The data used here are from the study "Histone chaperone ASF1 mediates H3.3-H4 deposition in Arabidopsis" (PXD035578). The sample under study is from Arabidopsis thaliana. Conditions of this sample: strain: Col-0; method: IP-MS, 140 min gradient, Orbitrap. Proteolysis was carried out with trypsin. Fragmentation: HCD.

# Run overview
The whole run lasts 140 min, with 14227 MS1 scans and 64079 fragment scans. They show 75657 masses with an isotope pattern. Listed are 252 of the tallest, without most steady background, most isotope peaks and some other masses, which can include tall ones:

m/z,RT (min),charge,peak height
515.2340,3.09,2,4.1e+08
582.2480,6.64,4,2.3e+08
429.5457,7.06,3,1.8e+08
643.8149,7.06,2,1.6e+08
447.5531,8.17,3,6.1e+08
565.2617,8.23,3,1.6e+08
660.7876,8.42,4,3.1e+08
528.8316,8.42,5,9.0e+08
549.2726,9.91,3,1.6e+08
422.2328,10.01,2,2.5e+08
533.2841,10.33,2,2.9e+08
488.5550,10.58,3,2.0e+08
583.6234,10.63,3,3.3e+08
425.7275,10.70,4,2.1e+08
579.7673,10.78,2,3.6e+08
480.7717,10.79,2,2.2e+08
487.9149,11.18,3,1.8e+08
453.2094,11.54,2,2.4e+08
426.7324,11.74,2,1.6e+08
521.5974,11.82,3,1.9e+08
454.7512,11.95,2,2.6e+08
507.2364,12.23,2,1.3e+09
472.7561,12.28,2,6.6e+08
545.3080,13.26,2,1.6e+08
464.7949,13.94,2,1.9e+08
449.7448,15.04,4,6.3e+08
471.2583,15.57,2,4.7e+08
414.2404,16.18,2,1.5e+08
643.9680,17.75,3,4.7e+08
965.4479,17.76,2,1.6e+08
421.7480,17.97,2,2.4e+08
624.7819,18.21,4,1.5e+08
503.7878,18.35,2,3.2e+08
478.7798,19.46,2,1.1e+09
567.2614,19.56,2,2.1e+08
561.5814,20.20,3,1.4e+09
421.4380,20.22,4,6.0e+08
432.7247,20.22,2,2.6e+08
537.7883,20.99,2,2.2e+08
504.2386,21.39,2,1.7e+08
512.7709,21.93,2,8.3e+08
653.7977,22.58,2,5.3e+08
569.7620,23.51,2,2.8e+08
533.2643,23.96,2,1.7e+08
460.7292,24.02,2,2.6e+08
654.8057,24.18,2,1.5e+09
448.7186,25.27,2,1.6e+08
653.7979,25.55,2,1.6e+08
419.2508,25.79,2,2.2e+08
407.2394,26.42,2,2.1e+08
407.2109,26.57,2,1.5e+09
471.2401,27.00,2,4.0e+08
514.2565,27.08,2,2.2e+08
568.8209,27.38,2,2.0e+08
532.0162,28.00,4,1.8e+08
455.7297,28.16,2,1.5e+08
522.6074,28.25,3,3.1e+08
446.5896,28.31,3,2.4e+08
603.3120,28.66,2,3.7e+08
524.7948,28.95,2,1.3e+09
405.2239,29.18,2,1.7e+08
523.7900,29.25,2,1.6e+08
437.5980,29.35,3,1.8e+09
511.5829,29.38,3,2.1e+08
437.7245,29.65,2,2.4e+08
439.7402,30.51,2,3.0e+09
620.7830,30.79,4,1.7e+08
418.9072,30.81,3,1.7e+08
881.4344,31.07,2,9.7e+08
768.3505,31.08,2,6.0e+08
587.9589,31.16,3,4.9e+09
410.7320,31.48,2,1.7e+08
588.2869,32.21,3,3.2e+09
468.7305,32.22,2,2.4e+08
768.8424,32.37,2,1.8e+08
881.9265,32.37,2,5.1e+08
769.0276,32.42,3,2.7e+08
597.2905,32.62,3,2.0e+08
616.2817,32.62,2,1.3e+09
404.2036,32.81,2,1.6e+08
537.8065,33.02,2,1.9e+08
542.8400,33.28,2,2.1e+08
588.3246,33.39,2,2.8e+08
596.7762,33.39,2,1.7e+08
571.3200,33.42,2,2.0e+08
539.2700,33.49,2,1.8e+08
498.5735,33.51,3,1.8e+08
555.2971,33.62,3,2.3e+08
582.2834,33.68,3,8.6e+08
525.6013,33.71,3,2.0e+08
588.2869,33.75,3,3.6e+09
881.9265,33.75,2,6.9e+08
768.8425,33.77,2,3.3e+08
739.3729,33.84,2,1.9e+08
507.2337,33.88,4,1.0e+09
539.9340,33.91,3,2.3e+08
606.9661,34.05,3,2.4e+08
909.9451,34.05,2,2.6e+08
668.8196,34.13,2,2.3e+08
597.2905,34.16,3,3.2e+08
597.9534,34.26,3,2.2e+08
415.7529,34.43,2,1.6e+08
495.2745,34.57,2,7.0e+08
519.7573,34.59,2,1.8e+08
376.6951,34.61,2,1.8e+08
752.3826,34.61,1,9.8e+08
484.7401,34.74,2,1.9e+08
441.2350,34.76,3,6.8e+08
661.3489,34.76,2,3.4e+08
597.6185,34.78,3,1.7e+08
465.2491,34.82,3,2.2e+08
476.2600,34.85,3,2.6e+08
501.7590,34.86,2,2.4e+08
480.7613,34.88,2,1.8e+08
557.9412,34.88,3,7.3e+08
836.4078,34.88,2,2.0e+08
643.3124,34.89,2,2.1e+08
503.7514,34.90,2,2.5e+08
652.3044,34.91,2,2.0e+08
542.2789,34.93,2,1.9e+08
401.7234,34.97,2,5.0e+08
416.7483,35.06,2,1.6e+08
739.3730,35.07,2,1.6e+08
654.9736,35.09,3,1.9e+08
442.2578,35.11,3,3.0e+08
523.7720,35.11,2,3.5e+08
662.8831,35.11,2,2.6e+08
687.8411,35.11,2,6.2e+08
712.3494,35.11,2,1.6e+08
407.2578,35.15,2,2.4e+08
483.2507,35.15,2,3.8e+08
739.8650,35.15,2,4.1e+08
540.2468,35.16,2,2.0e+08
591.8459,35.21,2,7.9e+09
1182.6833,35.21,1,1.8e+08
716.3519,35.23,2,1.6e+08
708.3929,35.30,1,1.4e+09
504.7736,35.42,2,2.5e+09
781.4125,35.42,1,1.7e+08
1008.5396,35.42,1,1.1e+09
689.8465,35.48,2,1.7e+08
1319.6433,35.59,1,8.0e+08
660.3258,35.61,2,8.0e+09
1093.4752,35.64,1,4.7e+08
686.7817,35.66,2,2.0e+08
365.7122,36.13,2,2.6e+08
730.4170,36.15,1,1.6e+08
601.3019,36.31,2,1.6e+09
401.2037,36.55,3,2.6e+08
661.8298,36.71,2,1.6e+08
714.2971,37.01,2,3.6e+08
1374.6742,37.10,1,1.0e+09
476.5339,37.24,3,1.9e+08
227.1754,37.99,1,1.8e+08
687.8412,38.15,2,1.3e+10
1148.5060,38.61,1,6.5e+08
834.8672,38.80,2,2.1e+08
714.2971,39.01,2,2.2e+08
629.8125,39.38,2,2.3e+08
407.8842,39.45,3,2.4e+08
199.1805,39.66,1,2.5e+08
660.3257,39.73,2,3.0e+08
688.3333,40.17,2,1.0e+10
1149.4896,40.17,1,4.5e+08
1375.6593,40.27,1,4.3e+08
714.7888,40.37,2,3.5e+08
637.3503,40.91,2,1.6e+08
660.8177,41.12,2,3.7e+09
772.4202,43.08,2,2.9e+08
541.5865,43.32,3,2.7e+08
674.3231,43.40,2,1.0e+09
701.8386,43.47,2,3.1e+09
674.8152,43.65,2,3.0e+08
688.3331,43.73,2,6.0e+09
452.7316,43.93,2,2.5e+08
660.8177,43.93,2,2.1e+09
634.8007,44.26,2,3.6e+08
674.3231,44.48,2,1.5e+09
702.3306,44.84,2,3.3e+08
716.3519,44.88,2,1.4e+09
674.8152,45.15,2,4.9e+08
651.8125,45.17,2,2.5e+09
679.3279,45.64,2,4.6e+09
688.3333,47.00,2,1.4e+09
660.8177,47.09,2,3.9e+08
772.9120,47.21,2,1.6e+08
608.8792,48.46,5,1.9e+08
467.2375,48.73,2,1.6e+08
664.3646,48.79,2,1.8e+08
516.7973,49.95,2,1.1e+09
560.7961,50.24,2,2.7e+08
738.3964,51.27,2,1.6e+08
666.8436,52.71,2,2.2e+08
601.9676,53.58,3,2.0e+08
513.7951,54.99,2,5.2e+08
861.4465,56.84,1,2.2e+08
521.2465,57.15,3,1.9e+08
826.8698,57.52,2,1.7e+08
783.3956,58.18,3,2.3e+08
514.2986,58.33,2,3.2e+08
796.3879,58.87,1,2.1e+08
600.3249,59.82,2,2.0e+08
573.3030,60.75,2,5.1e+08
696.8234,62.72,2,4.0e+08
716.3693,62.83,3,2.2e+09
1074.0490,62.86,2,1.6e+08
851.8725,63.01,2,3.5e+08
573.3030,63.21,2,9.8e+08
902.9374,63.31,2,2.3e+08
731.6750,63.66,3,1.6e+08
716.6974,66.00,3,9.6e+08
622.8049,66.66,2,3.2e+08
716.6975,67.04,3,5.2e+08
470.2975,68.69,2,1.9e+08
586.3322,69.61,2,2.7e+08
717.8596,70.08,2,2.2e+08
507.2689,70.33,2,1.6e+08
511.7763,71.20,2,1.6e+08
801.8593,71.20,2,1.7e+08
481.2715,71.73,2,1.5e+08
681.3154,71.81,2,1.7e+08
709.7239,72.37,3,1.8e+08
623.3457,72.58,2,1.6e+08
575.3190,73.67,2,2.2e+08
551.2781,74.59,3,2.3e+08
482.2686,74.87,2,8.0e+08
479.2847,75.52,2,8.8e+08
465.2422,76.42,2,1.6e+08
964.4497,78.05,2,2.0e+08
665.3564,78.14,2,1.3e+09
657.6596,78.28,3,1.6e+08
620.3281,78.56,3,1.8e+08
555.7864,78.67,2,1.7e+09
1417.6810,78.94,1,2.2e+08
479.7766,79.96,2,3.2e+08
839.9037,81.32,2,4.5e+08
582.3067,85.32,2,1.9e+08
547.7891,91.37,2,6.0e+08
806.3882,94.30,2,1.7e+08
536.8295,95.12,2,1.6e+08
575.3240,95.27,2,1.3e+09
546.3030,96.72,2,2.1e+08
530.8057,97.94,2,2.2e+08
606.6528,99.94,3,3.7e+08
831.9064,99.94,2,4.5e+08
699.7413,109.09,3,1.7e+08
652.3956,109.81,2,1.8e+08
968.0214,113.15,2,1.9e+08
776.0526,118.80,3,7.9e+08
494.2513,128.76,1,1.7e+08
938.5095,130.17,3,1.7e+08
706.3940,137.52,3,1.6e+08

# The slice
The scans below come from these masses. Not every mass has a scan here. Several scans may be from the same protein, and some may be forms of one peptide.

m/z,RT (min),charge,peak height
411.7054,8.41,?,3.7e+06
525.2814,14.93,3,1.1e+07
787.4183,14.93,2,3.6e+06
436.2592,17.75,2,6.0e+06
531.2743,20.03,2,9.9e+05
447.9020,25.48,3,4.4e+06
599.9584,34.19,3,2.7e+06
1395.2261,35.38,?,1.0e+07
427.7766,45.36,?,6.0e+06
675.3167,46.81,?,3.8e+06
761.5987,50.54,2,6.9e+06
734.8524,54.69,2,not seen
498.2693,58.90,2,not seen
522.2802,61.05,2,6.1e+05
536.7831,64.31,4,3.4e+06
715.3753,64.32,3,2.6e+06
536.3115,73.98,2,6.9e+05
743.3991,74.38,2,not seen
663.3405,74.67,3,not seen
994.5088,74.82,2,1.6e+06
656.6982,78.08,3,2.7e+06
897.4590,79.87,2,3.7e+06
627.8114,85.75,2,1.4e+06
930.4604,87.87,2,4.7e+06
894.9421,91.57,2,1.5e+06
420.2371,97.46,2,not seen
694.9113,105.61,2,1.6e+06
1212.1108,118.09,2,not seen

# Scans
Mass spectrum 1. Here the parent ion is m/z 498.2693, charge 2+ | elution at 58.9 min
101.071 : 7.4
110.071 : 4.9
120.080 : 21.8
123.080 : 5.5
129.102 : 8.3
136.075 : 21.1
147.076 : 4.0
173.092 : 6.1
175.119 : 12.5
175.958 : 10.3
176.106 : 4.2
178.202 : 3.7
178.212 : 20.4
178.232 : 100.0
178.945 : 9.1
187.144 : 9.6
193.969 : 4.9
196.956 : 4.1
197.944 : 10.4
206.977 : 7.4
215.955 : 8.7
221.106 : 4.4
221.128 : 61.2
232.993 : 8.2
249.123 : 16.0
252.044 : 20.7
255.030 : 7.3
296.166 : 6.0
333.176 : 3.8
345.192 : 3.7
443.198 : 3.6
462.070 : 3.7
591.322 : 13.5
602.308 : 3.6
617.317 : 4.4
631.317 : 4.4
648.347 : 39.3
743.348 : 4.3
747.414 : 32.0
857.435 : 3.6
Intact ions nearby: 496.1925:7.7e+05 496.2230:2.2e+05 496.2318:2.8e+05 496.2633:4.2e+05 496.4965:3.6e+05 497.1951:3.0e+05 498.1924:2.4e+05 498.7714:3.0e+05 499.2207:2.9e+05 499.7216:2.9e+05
Peptide candidates:
#1 TFVGPAFTR (0.98)
Source protein: Ribosome biogenesis protein NSA2 homolog (At5g06360, A0A178URX6)
Interpreted peaks: a2 221.128, y6 648.347, y7 747.414, imm(F) 120.080, b2 249.123, y5 591.322, y1 175.119, y5^2 296.166, y6-NH3 631.317

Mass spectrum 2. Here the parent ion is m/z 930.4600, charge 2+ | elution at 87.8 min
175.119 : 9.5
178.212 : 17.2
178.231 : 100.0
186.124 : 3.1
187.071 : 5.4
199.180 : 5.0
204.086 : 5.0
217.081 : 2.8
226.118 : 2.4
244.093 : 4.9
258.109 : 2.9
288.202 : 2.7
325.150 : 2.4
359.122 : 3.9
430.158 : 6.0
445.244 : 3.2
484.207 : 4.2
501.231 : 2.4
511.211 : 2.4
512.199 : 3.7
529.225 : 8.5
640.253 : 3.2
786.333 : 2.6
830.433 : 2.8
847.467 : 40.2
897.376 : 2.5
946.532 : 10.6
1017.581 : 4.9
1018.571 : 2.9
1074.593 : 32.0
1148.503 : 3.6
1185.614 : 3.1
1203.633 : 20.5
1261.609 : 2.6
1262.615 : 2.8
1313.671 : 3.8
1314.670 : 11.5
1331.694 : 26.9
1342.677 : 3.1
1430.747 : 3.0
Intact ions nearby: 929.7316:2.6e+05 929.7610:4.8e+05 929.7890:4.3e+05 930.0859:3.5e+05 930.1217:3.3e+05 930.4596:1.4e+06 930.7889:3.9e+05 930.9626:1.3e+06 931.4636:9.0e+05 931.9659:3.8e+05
Peptide candidates:
#1 ADENVQEGAVPAYLLDR (0.99)
Source protein: Ribosome biogenesis protein NSA2 homolog (At5g06360, A0A178URX6)
Interpreted peaks: y7 847.467, y10 1074.593, y12 1331.694, y11 1203.633, y12-NH3 1314.670, y8 946.532, y1 175.119, b5 529.225, b4 430.158, b2 187.071, y9 1017.581, int(EN) 244.093, int(DEN) 359.122, y12-H2O 1313.671, b5-NH3 512.199, b6-NH3 640.253, int(PAYL) 445.244, y11-H2O 1185.614, y13 1430.747, int(QE) 258.109, y7-NH3 830.433, b7 786.333, a5 501.231, b5-H2O 511.211

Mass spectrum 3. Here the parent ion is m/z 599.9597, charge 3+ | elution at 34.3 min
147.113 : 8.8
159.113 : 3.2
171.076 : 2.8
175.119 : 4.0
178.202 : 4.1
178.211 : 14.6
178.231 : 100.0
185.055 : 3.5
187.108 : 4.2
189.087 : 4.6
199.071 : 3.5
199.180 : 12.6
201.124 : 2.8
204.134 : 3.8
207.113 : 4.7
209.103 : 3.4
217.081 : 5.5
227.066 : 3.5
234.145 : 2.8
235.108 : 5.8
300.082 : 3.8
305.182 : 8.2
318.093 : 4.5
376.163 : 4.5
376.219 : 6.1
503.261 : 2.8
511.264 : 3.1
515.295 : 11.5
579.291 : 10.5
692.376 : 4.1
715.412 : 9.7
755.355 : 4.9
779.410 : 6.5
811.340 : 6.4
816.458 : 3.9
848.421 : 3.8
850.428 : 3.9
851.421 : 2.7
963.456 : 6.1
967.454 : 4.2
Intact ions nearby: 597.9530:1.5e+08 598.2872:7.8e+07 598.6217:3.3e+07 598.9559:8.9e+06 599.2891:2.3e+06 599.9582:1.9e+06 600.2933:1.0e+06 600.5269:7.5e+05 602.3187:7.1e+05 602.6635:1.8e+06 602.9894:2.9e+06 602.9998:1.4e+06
Peptide candidates:
#1 KNPNGPM[+15.9949]YTSLGVM[+15.9949]TR (0.90)
Source protein: Ribosome biogenesis protein NSA2 homolog (At5g06360, A0A178URX6)
Interpreted peaks: y5-CH4SO 515.295, y5 579.291, y7-CH4SO 715.412, y7 779.410, b7 755.355, y6 692.376, y1 175.119, y8-CH4SO 816.458, b5 511.264

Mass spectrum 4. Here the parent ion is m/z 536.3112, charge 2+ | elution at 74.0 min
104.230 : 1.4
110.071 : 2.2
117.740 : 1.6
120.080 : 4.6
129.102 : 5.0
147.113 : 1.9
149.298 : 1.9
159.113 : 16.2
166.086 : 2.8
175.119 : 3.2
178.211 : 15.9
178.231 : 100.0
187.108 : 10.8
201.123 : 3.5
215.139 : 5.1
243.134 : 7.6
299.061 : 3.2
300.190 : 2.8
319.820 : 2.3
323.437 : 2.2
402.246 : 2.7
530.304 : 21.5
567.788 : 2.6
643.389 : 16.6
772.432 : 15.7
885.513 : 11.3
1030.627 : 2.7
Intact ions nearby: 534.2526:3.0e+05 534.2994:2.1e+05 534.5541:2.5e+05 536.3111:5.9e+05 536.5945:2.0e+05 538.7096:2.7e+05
Peptide candidates:
#1 SVLELGAGIGR (0.99)
Source protein: Phosphoethanolamine N-methyltransferase 1 (NMT1, Q9FR44) (or a close relative)
Interpreted peaks: y6 530.304, y7 643.389, a2 159.113, y8 772.432, y9 885.513, b2 187.108, y1 175.119, b3 300.190, y4 402.246

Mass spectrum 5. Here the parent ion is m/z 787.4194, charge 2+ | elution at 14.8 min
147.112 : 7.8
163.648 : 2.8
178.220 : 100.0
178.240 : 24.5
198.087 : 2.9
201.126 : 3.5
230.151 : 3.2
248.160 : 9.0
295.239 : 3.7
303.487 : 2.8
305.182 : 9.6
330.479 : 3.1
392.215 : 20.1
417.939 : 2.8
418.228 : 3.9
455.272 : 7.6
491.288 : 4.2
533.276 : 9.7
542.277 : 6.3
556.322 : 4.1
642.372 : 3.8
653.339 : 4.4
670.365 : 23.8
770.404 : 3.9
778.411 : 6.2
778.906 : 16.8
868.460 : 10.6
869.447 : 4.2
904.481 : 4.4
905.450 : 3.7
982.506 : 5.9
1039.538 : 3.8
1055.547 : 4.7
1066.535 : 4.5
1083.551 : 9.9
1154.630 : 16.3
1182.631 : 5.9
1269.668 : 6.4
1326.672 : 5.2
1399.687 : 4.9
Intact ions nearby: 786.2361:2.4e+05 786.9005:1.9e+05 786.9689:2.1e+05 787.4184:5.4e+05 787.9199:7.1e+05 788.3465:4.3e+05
Peptide candidates:
#1 RQAVTNPTNTVSGTK (0.99)
Source protein: Heat shock 70 kDa protein 10, mitochondrial (HSP70-10, Q9LDZ0)
Interpreted peaks: b6 670.365, y4 392.215, p-NH3^2 778.906, a11 1154.630, b8 868.460, b10 1083.551, b10-H2O^2 533.276, y3 305.182, y2 248.160, y1 147.112, b4 455.272, b12 1269.668, b10^2 542.277, p-H2O^2 778.411, b9 982.506, b11 1182.631, b13 1326.672, b10-NH3 1066.535, b6-NH3 653.339, y9 904.481, y5 491.288, b5 556.322, a6 642.372, y2-H2O 230.151

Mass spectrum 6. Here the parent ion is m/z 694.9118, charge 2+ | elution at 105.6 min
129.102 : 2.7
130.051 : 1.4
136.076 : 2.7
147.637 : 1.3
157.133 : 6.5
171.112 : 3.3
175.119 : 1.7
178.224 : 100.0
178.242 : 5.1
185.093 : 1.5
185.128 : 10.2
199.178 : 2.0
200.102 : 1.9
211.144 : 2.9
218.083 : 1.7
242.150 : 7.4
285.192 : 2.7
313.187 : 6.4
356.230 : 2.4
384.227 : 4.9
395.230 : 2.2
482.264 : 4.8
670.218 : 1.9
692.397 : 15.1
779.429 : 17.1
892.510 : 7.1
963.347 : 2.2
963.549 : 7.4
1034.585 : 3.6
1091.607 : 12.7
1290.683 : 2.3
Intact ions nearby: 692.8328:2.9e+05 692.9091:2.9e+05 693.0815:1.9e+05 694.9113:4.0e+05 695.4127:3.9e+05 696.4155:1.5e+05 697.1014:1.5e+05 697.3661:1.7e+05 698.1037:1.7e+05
Peptide candidates:
#1 IAIGAAISPLSTFK (0.99)
Source protein: At5g18460 (At5g18460, Q8LFH3)
Interpreted peaks: y7 779.429, y6 692.397, y11 1091.607, b2 185.128, y9 963.549, int(AIG) 242.150, y8 892.510, a2 157.133, int(AIGA) 313.187, y4 482.264, y10 1034.585, y1-H2O 129.102, y3 395.230, int(GAA) 200.102

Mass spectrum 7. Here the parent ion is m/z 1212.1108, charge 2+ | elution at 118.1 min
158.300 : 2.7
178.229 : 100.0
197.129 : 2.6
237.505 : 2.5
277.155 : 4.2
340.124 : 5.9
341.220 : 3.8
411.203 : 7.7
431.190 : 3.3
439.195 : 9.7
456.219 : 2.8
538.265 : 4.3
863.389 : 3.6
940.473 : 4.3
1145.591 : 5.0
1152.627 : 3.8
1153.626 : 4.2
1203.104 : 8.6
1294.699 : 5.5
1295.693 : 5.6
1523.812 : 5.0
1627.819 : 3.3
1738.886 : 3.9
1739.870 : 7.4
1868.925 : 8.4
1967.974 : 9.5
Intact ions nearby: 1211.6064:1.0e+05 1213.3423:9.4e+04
Peptide candidates:
#1 QGNGVVESEVEAALVRPVVDEEP picked at isotope +1 (0.60)
Source protein: DEAD-box ATP-dependent RNA helicase 40 (RH40, Q9SQV1), if the peptide is right
Interpreted peaks: b5-NH3 439.195, p-NH3^2 1203.104, b4-NH3 340.124, y12 iso1 1295.693, y12 1294.699, y8 940.473, b6-NH3 538.265, y10 iso1 1153.626, y16 1738.886, y10 1152.627, b5 456.219

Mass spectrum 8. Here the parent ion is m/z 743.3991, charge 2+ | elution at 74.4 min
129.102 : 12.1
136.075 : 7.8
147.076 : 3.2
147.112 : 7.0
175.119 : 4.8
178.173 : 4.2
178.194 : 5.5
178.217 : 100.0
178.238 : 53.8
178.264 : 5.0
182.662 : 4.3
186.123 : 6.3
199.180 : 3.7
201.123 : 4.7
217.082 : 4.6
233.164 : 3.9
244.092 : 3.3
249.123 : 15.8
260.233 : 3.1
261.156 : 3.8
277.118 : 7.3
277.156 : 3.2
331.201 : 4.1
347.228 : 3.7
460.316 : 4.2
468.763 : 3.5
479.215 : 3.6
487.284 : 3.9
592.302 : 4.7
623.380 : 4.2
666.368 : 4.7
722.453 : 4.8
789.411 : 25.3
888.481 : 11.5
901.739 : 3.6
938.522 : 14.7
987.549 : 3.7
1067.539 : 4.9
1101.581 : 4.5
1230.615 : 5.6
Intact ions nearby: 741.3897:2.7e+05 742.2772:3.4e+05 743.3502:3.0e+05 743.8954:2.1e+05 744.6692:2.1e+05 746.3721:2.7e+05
Peptide candidates:
#1 AAIENVVPTSLSER (0.90)
Source protein: DEAD-box ATP-dependent RNA helicase 40 (RH40, Q9SQV1)
Interpreted peaks: y7 789.411, y8 888.481, y11 1230.615, y1 175.119, y10 1101.581, y9 987.549

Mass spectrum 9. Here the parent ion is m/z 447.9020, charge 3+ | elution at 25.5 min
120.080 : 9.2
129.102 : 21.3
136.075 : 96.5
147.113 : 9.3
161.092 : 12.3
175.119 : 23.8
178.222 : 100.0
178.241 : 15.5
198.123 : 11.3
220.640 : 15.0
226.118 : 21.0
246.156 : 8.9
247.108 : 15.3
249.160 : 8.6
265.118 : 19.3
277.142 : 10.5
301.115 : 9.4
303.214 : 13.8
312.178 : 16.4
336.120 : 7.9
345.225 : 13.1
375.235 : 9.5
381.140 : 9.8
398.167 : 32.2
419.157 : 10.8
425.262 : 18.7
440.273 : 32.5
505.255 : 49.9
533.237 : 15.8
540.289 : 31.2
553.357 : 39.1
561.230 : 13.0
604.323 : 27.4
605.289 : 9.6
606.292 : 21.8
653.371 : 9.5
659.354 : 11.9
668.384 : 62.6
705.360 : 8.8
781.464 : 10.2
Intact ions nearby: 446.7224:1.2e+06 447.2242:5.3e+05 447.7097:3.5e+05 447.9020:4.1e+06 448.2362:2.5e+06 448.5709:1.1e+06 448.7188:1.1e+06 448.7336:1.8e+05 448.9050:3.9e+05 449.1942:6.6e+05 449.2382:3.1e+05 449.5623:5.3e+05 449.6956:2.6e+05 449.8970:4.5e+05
Peptide candidates:
#1 PQGDYIDLHRK (0.99)
Source protein: Ribosome biogenesis protein NSA2 homolog (At5g06360, A0A178URX6)
Interpreted peaks: imm(Y) 136.075, y5 668.384, y4 553.357, y3 440.273, b4 398.167, y1-H2O 129.102, b2 226.118, a5 533.237, y3^2 220.640, y2 303.214, b5 561.230, a2 198.123, y6 781.464, b4-NH3 381.140, int(QGD) 301.115, y1 147.113, int(GDY) 336.120

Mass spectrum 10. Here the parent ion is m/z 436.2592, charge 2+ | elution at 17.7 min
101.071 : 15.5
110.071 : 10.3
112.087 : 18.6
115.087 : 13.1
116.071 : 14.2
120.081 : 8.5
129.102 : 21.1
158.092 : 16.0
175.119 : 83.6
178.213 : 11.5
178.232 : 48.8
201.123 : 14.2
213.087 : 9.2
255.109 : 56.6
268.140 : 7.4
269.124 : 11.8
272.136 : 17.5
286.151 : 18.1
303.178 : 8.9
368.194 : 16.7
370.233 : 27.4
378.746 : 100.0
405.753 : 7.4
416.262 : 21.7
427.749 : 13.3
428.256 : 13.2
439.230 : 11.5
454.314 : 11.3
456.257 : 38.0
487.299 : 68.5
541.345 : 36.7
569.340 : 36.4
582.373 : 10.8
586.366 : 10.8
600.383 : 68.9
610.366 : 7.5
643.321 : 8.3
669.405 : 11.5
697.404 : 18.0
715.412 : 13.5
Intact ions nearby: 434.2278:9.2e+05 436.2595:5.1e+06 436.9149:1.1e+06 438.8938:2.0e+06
Peptide candidates:
#1 DRLALQR (0.99)
Source protein: Heat shock 70 kDa protein 10, mitochondrial (HSP70-10, Q9LDZ0)
Interpreted peaks: y6^2 378.746, y1 175.119, y5 600.383, y4 487.299, b2-NH3 255.109, b4 456.257, a5 541.345, b5 569.340, y6-NH3^2 370.233, y3 416.262, imm(R-NH3) 112.087, y2-NH3 286.151, b6 697.404, b2 272.136, b3-NH3 368.194, y1-NH3 158.092, imm(Q) 101.071, p-NH3^2 427.749, b4-NH3 439.230, a6 669.405, int(RLAL) 454.314, y2 303.178

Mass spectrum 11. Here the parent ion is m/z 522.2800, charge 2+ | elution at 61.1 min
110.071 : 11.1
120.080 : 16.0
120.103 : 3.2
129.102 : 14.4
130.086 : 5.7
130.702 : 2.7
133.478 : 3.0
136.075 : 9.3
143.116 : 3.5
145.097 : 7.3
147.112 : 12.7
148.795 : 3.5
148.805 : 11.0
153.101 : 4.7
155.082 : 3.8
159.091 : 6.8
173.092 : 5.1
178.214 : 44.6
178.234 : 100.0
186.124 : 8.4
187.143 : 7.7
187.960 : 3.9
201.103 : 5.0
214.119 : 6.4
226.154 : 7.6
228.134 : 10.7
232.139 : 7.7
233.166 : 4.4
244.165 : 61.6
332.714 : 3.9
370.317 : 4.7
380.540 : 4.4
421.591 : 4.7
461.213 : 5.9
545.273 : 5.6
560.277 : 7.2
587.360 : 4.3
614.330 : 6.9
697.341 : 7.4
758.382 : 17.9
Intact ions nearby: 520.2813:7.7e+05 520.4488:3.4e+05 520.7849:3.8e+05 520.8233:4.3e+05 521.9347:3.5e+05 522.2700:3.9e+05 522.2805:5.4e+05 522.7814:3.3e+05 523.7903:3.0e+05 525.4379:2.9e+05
Peptide candidates:
#1 ATINVWDPK (0.90)
Source protein: At5g18460 (At5g18460, Q8LFH3)
Interpreted peaks: y2 244.165, y6 758.382, y1-H2O 129.102, y1 147.112, y2-H2O 226.154, a2 145.097, imm(W) 159.091, y1-NH3 130.086, y4 545.273, b2 173.092, b2-H2O 155.082

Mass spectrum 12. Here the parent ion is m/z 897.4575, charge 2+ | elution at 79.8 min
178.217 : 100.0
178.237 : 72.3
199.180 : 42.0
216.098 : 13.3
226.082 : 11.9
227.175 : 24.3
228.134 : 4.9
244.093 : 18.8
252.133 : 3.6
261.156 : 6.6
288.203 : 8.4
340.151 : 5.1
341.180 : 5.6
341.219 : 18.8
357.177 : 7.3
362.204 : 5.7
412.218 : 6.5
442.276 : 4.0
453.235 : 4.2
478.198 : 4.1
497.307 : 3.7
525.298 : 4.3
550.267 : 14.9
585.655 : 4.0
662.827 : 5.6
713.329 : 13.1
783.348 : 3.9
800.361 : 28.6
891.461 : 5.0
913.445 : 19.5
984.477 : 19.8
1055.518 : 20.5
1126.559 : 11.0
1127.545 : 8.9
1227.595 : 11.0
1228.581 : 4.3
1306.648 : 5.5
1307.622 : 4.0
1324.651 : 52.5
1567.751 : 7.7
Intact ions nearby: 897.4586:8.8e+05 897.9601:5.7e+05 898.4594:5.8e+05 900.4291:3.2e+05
Peptide candidates:
#1 IINEPTAAALSYGMTNK (0.99)
Source protein: Heat shock 70 kDa protein 10, mitochondrial (HSP70-10, Q9LDZ0)
Interpreted peaks: y13 1324.651, a2 199.180, y7 800.361, b2 227.175, y10 1055.518, y9 984.477, y8 913.445, b3 341.219, int(NE) 244.093, y5 550.267, int(TN) 216.098, y6 713.329, int(NE-H2O) 226.082, y11 1126.559, y12 1227.595, y15 1567.751, int(INE) 357.177, y2 261.156, int(PTAAA) 412.218, y3 362.204, int(PTAA) 341.180, y13^2 662.827, y13-H2O 1306.648, int(IN) 228.134, b4-NH3 453.235, y13-NH3 1307.622

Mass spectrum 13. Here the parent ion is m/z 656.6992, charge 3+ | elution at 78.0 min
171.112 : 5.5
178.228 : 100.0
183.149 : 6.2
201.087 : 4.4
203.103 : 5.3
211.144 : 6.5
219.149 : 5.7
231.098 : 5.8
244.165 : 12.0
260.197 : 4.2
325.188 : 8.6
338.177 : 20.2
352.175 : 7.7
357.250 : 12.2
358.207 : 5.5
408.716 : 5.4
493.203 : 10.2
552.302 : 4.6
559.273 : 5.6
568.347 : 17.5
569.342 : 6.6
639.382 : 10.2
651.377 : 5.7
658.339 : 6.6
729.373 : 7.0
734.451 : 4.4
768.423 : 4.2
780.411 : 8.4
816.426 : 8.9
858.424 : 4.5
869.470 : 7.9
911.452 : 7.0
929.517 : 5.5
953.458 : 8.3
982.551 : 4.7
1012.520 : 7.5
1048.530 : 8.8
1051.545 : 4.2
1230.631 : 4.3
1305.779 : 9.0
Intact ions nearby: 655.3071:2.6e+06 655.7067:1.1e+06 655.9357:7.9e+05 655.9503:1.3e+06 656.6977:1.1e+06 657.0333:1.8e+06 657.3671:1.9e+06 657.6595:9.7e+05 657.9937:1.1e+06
Peptide candidates:
#1 VAPEEHPILLTEAPLNPK (0.98)
Source protein: Actin-1 (ACT1, P0CJ46)
Interpreted peaks: y5 568.347, y2 244.165, y6 639.382, y12 1305.779, y8 869.470, b2 171.112, y3 358.207, y9 982.551, y7 768.423
Probably mixed in: KTEAEVAETTMEVEYLK/3 at m/z 657.66, with y2 260.197, y4 552.302, b5 559.273, b6 658.339, b7 729.373, y6 780.411, b8 858.424, y7 911.452

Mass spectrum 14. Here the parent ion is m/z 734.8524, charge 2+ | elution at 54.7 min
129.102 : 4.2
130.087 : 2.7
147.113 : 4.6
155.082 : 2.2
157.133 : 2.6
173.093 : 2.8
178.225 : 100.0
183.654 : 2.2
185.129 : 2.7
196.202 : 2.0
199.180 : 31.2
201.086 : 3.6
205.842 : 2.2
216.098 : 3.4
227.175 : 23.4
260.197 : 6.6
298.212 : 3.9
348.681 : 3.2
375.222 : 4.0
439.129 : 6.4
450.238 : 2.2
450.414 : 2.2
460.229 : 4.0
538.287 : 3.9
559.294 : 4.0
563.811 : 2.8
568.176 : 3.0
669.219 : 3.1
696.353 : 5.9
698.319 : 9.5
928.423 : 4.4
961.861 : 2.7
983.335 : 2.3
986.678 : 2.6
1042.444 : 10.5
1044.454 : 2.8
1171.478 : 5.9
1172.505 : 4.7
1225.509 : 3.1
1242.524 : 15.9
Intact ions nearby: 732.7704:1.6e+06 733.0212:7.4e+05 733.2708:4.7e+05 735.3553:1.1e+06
Peptide candidates:
#1 ILAENTEC[+57.0215]YDIK (0.99)
Source protein: At5g18460 (At5g18460, Q8LFH3)
Interpreted peaks: a2 199.180, b2 227.175, y10 1242.524, y8 1042.444, y5 698.319, y2 260.197, int(C[+57.0215]YD) 439.129, y9 1171.478, y1 147.113, y1-H2O 129.102, y3 375.222, y4 538.287, b3 298.212, int(AE) 201.086, int(NT) 216.098, y10-NH3 1225.509, int(AE-CO) 173.093, y1-NH3 130.087, int(LA) 185.129, int(LA-CO) 157.133

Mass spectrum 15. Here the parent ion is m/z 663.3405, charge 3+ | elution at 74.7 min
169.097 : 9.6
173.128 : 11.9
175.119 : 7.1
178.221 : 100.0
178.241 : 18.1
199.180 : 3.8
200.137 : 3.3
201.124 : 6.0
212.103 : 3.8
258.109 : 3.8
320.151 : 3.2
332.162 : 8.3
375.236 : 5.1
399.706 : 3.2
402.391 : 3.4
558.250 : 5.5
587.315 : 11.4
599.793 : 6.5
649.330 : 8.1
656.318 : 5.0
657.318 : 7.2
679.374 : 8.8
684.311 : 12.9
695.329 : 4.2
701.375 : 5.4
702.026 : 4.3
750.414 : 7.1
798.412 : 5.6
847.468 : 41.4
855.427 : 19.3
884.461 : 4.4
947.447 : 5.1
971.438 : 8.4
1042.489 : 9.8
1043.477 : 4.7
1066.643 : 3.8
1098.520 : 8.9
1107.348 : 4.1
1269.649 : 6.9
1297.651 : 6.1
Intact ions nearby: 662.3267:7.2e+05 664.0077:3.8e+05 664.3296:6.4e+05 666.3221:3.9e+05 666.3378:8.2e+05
Compared with scan 2, this peptide measures about 128.09 Da heavier. Recurring here: scan 2's y1 and y7. Moved by the same mass: that scan's b4 to 558.250 (b5 here), b5 to 657.318 (b6 here).
Peptide candidates:
#1 KADENVQEGAVPAYLLDR (0.99)
Source protein: Ribosome biogenesis protein NSA2 homolog (At5g06360, A0A178URX6)
Interpreted peaks: y7 847.468, b10 1042.489, y5 679.374, b9 971.438, int(PAY) 332.162, b6 657.318, y6 750.414, y1 175.119, b5 558.250, int(EGA) 258.109, b2 200.137

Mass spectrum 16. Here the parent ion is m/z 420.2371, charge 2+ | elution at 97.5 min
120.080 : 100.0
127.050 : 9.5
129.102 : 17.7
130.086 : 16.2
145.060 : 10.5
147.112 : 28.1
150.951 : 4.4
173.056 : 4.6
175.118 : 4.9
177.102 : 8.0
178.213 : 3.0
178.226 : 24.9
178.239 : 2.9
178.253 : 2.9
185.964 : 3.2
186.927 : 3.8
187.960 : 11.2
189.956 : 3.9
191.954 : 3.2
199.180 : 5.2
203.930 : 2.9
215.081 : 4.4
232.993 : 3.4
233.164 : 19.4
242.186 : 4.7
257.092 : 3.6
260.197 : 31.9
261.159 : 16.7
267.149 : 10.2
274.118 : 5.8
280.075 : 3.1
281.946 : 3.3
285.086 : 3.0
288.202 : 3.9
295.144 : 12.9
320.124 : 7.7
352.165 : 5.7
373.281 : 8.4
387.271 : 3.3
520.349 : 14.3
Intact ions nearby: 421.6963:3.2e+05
Peptide candidates:
#1 DGFFILK (0.99)
Source protein: Ferredoxin--nitrite reductase, chloroplastic (NIR1, Q39161)
Interpreted peaks: imm(F) 120.080, y2 260.197, y1 147.112, int(FI-CO) 233.164, y1-H2O 129.102, int(FI) 261.159, y1-NH3 130.086, y4 520.349, int(FF) 295.144, a2 145.060, int(FF-CO) 267.149, y3 373.281, b3 320.124, int(GFF) 352.165, y2-H2O 242.186, b2 173.056

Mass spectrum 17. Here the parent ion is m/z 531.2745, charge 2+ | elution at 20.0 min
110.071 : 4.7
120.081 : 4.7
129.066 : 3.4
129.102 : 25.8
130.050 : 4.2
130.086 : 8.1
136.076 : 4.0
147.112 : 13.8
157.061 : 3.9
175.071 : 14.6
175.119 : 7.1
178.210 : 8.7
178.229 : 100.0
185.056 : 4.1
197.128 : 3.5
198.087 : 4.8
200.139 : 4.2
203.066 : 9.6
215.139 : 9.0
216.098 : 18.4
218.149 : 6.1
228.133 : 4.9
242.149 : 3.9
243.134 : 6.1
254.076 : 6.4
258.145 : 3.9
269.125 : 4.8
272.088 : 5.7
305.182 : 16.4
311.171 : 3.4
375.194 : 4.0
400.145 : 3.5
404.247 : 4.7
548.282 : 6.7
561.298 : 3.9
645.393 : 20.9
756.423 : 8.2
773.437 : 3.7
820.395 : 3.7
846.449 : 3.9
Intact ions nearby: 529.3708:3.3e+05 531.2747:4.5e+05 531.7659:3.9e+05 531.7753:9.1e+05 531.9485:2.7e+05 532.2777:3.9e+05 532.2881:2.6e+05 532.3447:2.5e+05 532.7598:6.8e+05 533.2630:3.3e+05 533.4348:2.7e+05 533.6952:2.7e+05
Peptide candidates:
#1 TNANLAMAQK (0.90)
Source protein: DEAD-box ATP-dependent RNA helicase 40 (RH40, Q9SQV1)
Interpreted peaks: y1-H2O 129.102, b2 216.098, y1 147.112, y1-NH3 130.086, y5 548.282, b2-H2O 198.087, b3-H2O 269.125, y8 846.449, y2-NH3 258.145

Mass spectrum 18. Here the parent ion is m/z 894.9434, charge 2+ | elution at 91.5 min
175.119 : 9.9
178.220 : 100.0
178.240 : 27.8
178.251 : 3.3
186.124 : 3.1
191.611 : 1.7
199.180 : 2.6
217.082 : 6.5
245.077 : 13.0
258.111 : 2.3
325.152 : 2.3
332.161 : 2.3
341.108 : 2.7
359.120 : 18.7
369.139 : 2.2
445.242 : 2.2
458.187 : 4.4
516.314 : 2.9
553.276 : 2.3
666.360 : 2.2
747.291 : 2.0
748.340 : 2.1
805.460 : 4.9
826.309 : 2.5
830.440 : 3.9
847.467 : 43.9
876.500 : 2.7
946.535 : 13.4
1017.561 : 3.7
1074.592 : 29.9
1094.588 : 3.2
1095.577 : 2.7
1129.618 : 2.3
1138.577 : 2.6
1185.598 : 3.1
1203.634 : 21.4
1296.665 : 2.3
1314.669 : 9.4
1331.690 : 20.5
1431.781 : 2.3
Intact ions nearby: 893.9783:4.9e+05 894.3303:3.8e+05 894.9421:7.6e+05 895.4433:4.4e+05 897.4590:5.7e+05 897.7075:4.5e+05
Compared with scan 2, this peptide measures about 71.03 Da lighter. Shared peaks include scan 2's y1, y7, y8, y9, y10, y11 and y12. Moved by the same mass: scan 2's b4 to 359.120 (b3 here), b5 to 458.187 (b4 here).
Peptide candidates:
#1 DENVQEGAVPAYLLDR (0.99)
Source protein: Ribosome biogenesis protein NSA2 homolog (At5g06360, A0A178URX6)
Interpreted peaks: y7 847.467, y10 1074.592, y11 1203.634, y12 1331.690, b3 359.120, y8 946.535, b2 245.077, y1 175.119, y12-NH3 1314.669, a2 217.082, b4 458.187, y7-NH3 830.440, y9 1017.561, y4 516.314, b3-H2O 341.108, int(QE) 258.111, int(PAY) 332.161, int(PAYL) 445.242

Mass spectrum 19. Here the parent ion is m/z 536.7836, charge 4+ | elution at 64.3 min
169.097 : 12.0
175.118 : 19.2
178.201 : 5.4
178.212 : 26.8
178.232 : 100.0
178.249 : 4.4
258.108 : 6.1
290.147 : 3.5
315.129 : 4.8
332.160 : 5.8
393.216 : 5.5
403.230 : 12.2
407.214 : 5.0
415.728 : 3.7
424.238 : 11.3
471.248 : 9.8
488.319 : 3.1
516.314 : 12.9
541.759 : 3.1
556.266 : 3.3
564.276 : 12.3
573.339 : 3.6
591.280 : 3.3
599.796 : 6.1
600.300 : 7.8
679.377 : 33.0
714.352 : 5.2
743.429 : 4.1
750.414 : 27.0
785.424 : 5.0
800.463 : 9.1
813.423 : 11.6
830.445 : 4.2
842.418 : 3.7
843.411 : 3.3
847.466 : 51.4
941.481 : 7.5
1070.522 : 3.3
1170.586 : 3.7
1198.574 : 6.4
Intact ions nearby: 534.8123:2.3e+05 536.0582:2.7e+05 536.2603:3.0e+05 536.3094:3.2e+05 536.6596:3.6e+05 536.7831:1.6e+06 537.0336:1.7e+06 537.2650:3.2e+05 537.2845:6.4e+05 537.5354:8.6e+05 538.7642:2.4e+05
Against scan 15, the neutral mass is about 156.11 Da heavier. Shared peaks include scan 15's y1, y5, y6 and y7. Moved by the same mass: scan 15's b5 to 714.352 (b6 here), b6 to 813.423 (b7 here), b10 to 1198.574 (b11 here).
Peptide candidates:
#1 RKADENVQEGAVPAYLLDR (0.99)
Source protein: Ribosome biogenesis protein NSA2 homolog (At5g06360, A0A178URX6)
Interpreted peaks: y7 847.466, y5 679.377, y6 750.414, y1 175.118, y4 516.314, b10^2 564.276, y3 403.230, int(PA) 169.097, b7 813.423, y7^2 424.238, b8^2 471.248, b11^2 iso1 600.300, b8 941.481, b11 1198.574, b11^2 599.796, int(QE) 258.108, int(PAY) 332.160, b6 714.352, b7^2 407.214, a7 785.424, int(QEG) 315.129, y7-NH3 830.445, a11 1170.586, y7-NH3^2 415.728, y2 290.147, b11-NH3^2 591.280, b9 1070.522

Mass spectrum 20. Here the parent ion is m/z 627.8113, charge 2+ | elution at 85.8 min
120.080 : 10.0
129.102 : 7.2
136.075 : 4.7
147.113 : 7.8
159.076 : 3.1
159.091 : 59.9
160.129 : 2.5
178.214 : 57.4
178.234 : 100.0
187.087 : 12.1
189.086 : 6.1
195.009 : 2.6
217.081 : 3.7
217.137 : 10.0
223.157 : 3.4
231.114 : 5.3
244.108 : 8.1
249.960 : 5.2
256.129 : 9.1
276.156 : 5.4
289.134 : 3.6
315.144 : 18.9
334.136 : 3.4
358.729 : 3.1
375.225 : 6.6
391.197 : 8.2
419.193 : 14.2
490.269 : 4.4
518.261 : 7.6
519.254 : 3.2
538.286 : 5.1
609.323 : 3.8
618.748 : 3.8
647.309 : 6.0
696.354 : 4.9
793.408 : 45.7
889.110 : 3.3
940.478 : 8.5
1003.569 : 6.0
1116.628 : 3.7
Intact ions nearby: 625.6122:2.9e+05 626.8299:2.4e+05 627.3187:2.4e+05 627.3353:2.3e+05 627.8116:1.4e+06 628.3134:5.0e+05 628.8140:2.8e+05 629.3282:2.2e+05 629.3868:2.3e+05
Peptide candidates:
#1 AGWFPSAYVEK (0.99)
Source protein: SH3 domain-containing protein 1 (SH3P1, Q9C865)
Interpreted peaks: imm(W) 159.091, y7 793.408, b3 315.144, int(PSAY) 419.193, imm(F) 120.080, int(PSA) 256.129, y8 940.478, y1 147.113, int(PSAYV) 518.261, y1-H2O 129.102, y3 375.225, y2 276.156, y4 538.286, y6 696.354, imm(Y) 136.075, y5 609.323

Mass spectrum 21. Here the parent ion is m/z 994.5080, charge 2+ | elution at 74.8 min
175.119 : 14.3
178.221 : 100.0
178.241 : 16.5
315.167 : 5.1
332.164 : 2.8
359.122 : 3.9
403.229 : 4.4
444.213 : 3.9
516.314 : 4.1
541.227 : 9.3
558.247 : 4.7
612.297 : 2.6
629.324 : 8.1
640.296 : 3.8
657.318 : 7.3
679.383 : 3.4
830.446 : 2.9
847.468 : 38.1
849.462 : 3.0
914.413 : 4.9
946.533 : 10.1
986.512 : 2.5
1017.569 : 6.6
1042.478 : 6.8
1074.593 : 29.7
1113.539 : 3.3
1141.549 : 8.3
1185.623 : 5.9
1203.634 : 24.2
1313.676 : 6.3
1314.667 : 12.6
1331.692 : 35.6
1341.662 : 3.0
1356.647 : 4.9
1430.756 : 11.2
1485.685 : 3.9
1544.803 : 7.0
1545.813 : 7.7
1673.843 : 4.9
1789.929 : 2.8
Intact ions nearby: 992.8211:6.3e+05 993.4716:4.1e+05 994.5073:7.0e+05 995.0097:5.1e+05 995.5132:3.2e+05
Same neutral mass as scan 15, at another charge and at about the same time. The peaks in common include that scan's b5, b6, b10, y1, y5 and y7.
Peptide candidates:
#1 KADENVQEGAVPAYLLDR (0.99)
Source protein: Ribosome biogenesis protein NSA2 homolog (At5g06360, A0A178URX6)
Interpreted peaks: y7 847.468, y12 1331.692, y10 1074.593, y11 1203.634, y1 175.119, y12-NH3 1314.667, y13 1430.756, y8 946.533, b5-NH3 541.227, b11 1141.549, a6 629.324, y14 iso1 1545.813, b6 657.318, y14 1544.803, b10 1042.478, y9 1017.569, y12-H2O 1313.676, y11-H2O 1185.623, b3 315.167, b8 914.413, y15 1673.843, b5 558.247, y3 403.229, y4 516.314, int(DEN) 359.122, b4 444.213, b6-NH3 640.296, y5 679.383, y7-NH3 830.446

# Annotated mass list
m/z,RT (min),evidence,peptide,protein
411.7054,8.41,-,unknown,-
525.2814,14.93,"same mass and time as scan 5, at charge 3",RQAVTNPTNTVSGTK,HSP70-10
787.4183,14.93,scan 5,RQAVTNPTNTVSGTK,HSP70-10
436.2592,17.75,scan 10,DRLALQR,HSP70-10
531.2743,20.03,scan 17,TNANLAMAQK,RH40
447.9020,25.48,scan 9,PQGDYIDLHRK,Ribosome biogenesis protein NSA2 homolog (A0A178URX6)
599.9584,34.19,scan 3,KNPNGPM[+15.9949]YTSLGVM[+15.9949]TR,Ribosome biogenesis protein NSA2 homolog (A0A178URX6)
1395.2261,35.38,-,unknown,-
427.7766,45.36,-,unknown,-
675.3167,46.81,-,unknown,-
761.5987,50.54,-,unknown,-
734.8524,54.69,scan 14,ILAENTEC[+57.0215]YDIK,At5g18460 (Q8LFH3)
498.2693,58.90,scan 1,TFVGPAFTR,Ribosome biogenesis protein NSA2 homolog (A0A178URX6)
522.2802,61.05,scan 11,ATINVWDPK,At5g18460 (Q8LFH3)
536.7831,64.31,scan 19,RKADENVQEGAVPAYLLDR,Ribosome biogenesis protein NSA2 homolog (A0A178URX6)
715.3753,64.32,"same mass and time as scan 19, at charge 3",RKADENVQEGAVPAYLLDR,Ribosome biogenesis protein NSA2 homolog (A0A178URX6)
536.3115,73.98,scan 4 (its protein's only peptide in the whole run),SVLELGAGIGR,NMT1 (or a close relative) (rests on one peptide)
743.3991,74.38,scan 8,AAIENVVPTSLSER,RH40
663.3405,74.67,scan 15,KADENVQEGAVPAYLLDR,Ribosome biogenesis protein NSA2 homolog (A0A178URX6)
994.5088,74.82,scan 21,KADENVQEGAVPAYLLDR,Ribosome biogenesis protein NSA2 homolog (A0A178URX6)
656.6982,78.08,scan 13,VAPEEHPILLTEAPLNPK,ACT1
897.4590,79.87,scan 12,IINEPTAAALSYGMTNK,HSP70-10
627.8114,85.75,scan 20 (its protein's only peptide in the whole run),AGWFPSAYVEK,SH3P1 (rests on one peptide)
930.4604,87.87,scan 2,ADENVQEGAVPAYLLDR,Ribosome biogenesis protein NSA2 homolog (A0A178URX6)
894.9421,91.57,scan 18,DENVQEGAVPAYLLDR,Ribosome biogenesis protein NSA2 homolog (A0A178URX6)
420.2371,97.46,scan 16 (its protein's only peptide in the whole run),DGFFILK,NIR1 (rests on one peptide)
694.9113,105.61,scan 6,IAIGAAISPLSTFK,At5g18460 (Q8LFH3)
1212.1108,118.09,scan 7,QGNGVVESEVEAALVRPVVDEEP picked at isotope +1 (uncertain),"RH40, if the peptide is right"

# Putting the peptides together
- Scans 1, 2, 3, 9, 15, 18, 19 and 21: 7 peptides of Ribosome biogenesis protein NSA2 homolog (At5g06360, A0A178URX6). These scans cover residues 2-12, 75-93, 154-162 and 201-216 of its 260 residues.
- Scans 5, 10 and 12: 3 peptides of Heat shock 70 kDa protein 10, mitochondrial (HSP70-10, Q9LDZ0). These scans cover residues 111-125, 223-239 and 304-310 of its 682 residues.
- Scans 6, 11 and 14: 3 peptides of At5g18460 (At5g18460, Q8LFH3). These scans cover residues 198-206, 280-293 and 396-407 of its 430 residues.
- Scans 8 and 17: 2 peptides of DEAD-box ATP-dependent RNA helicase 40 (RH40, Q9SQV1). These scans cover residues 264-273 and 1052-1065 of its 1088 residues. Scan 7 may belong here too.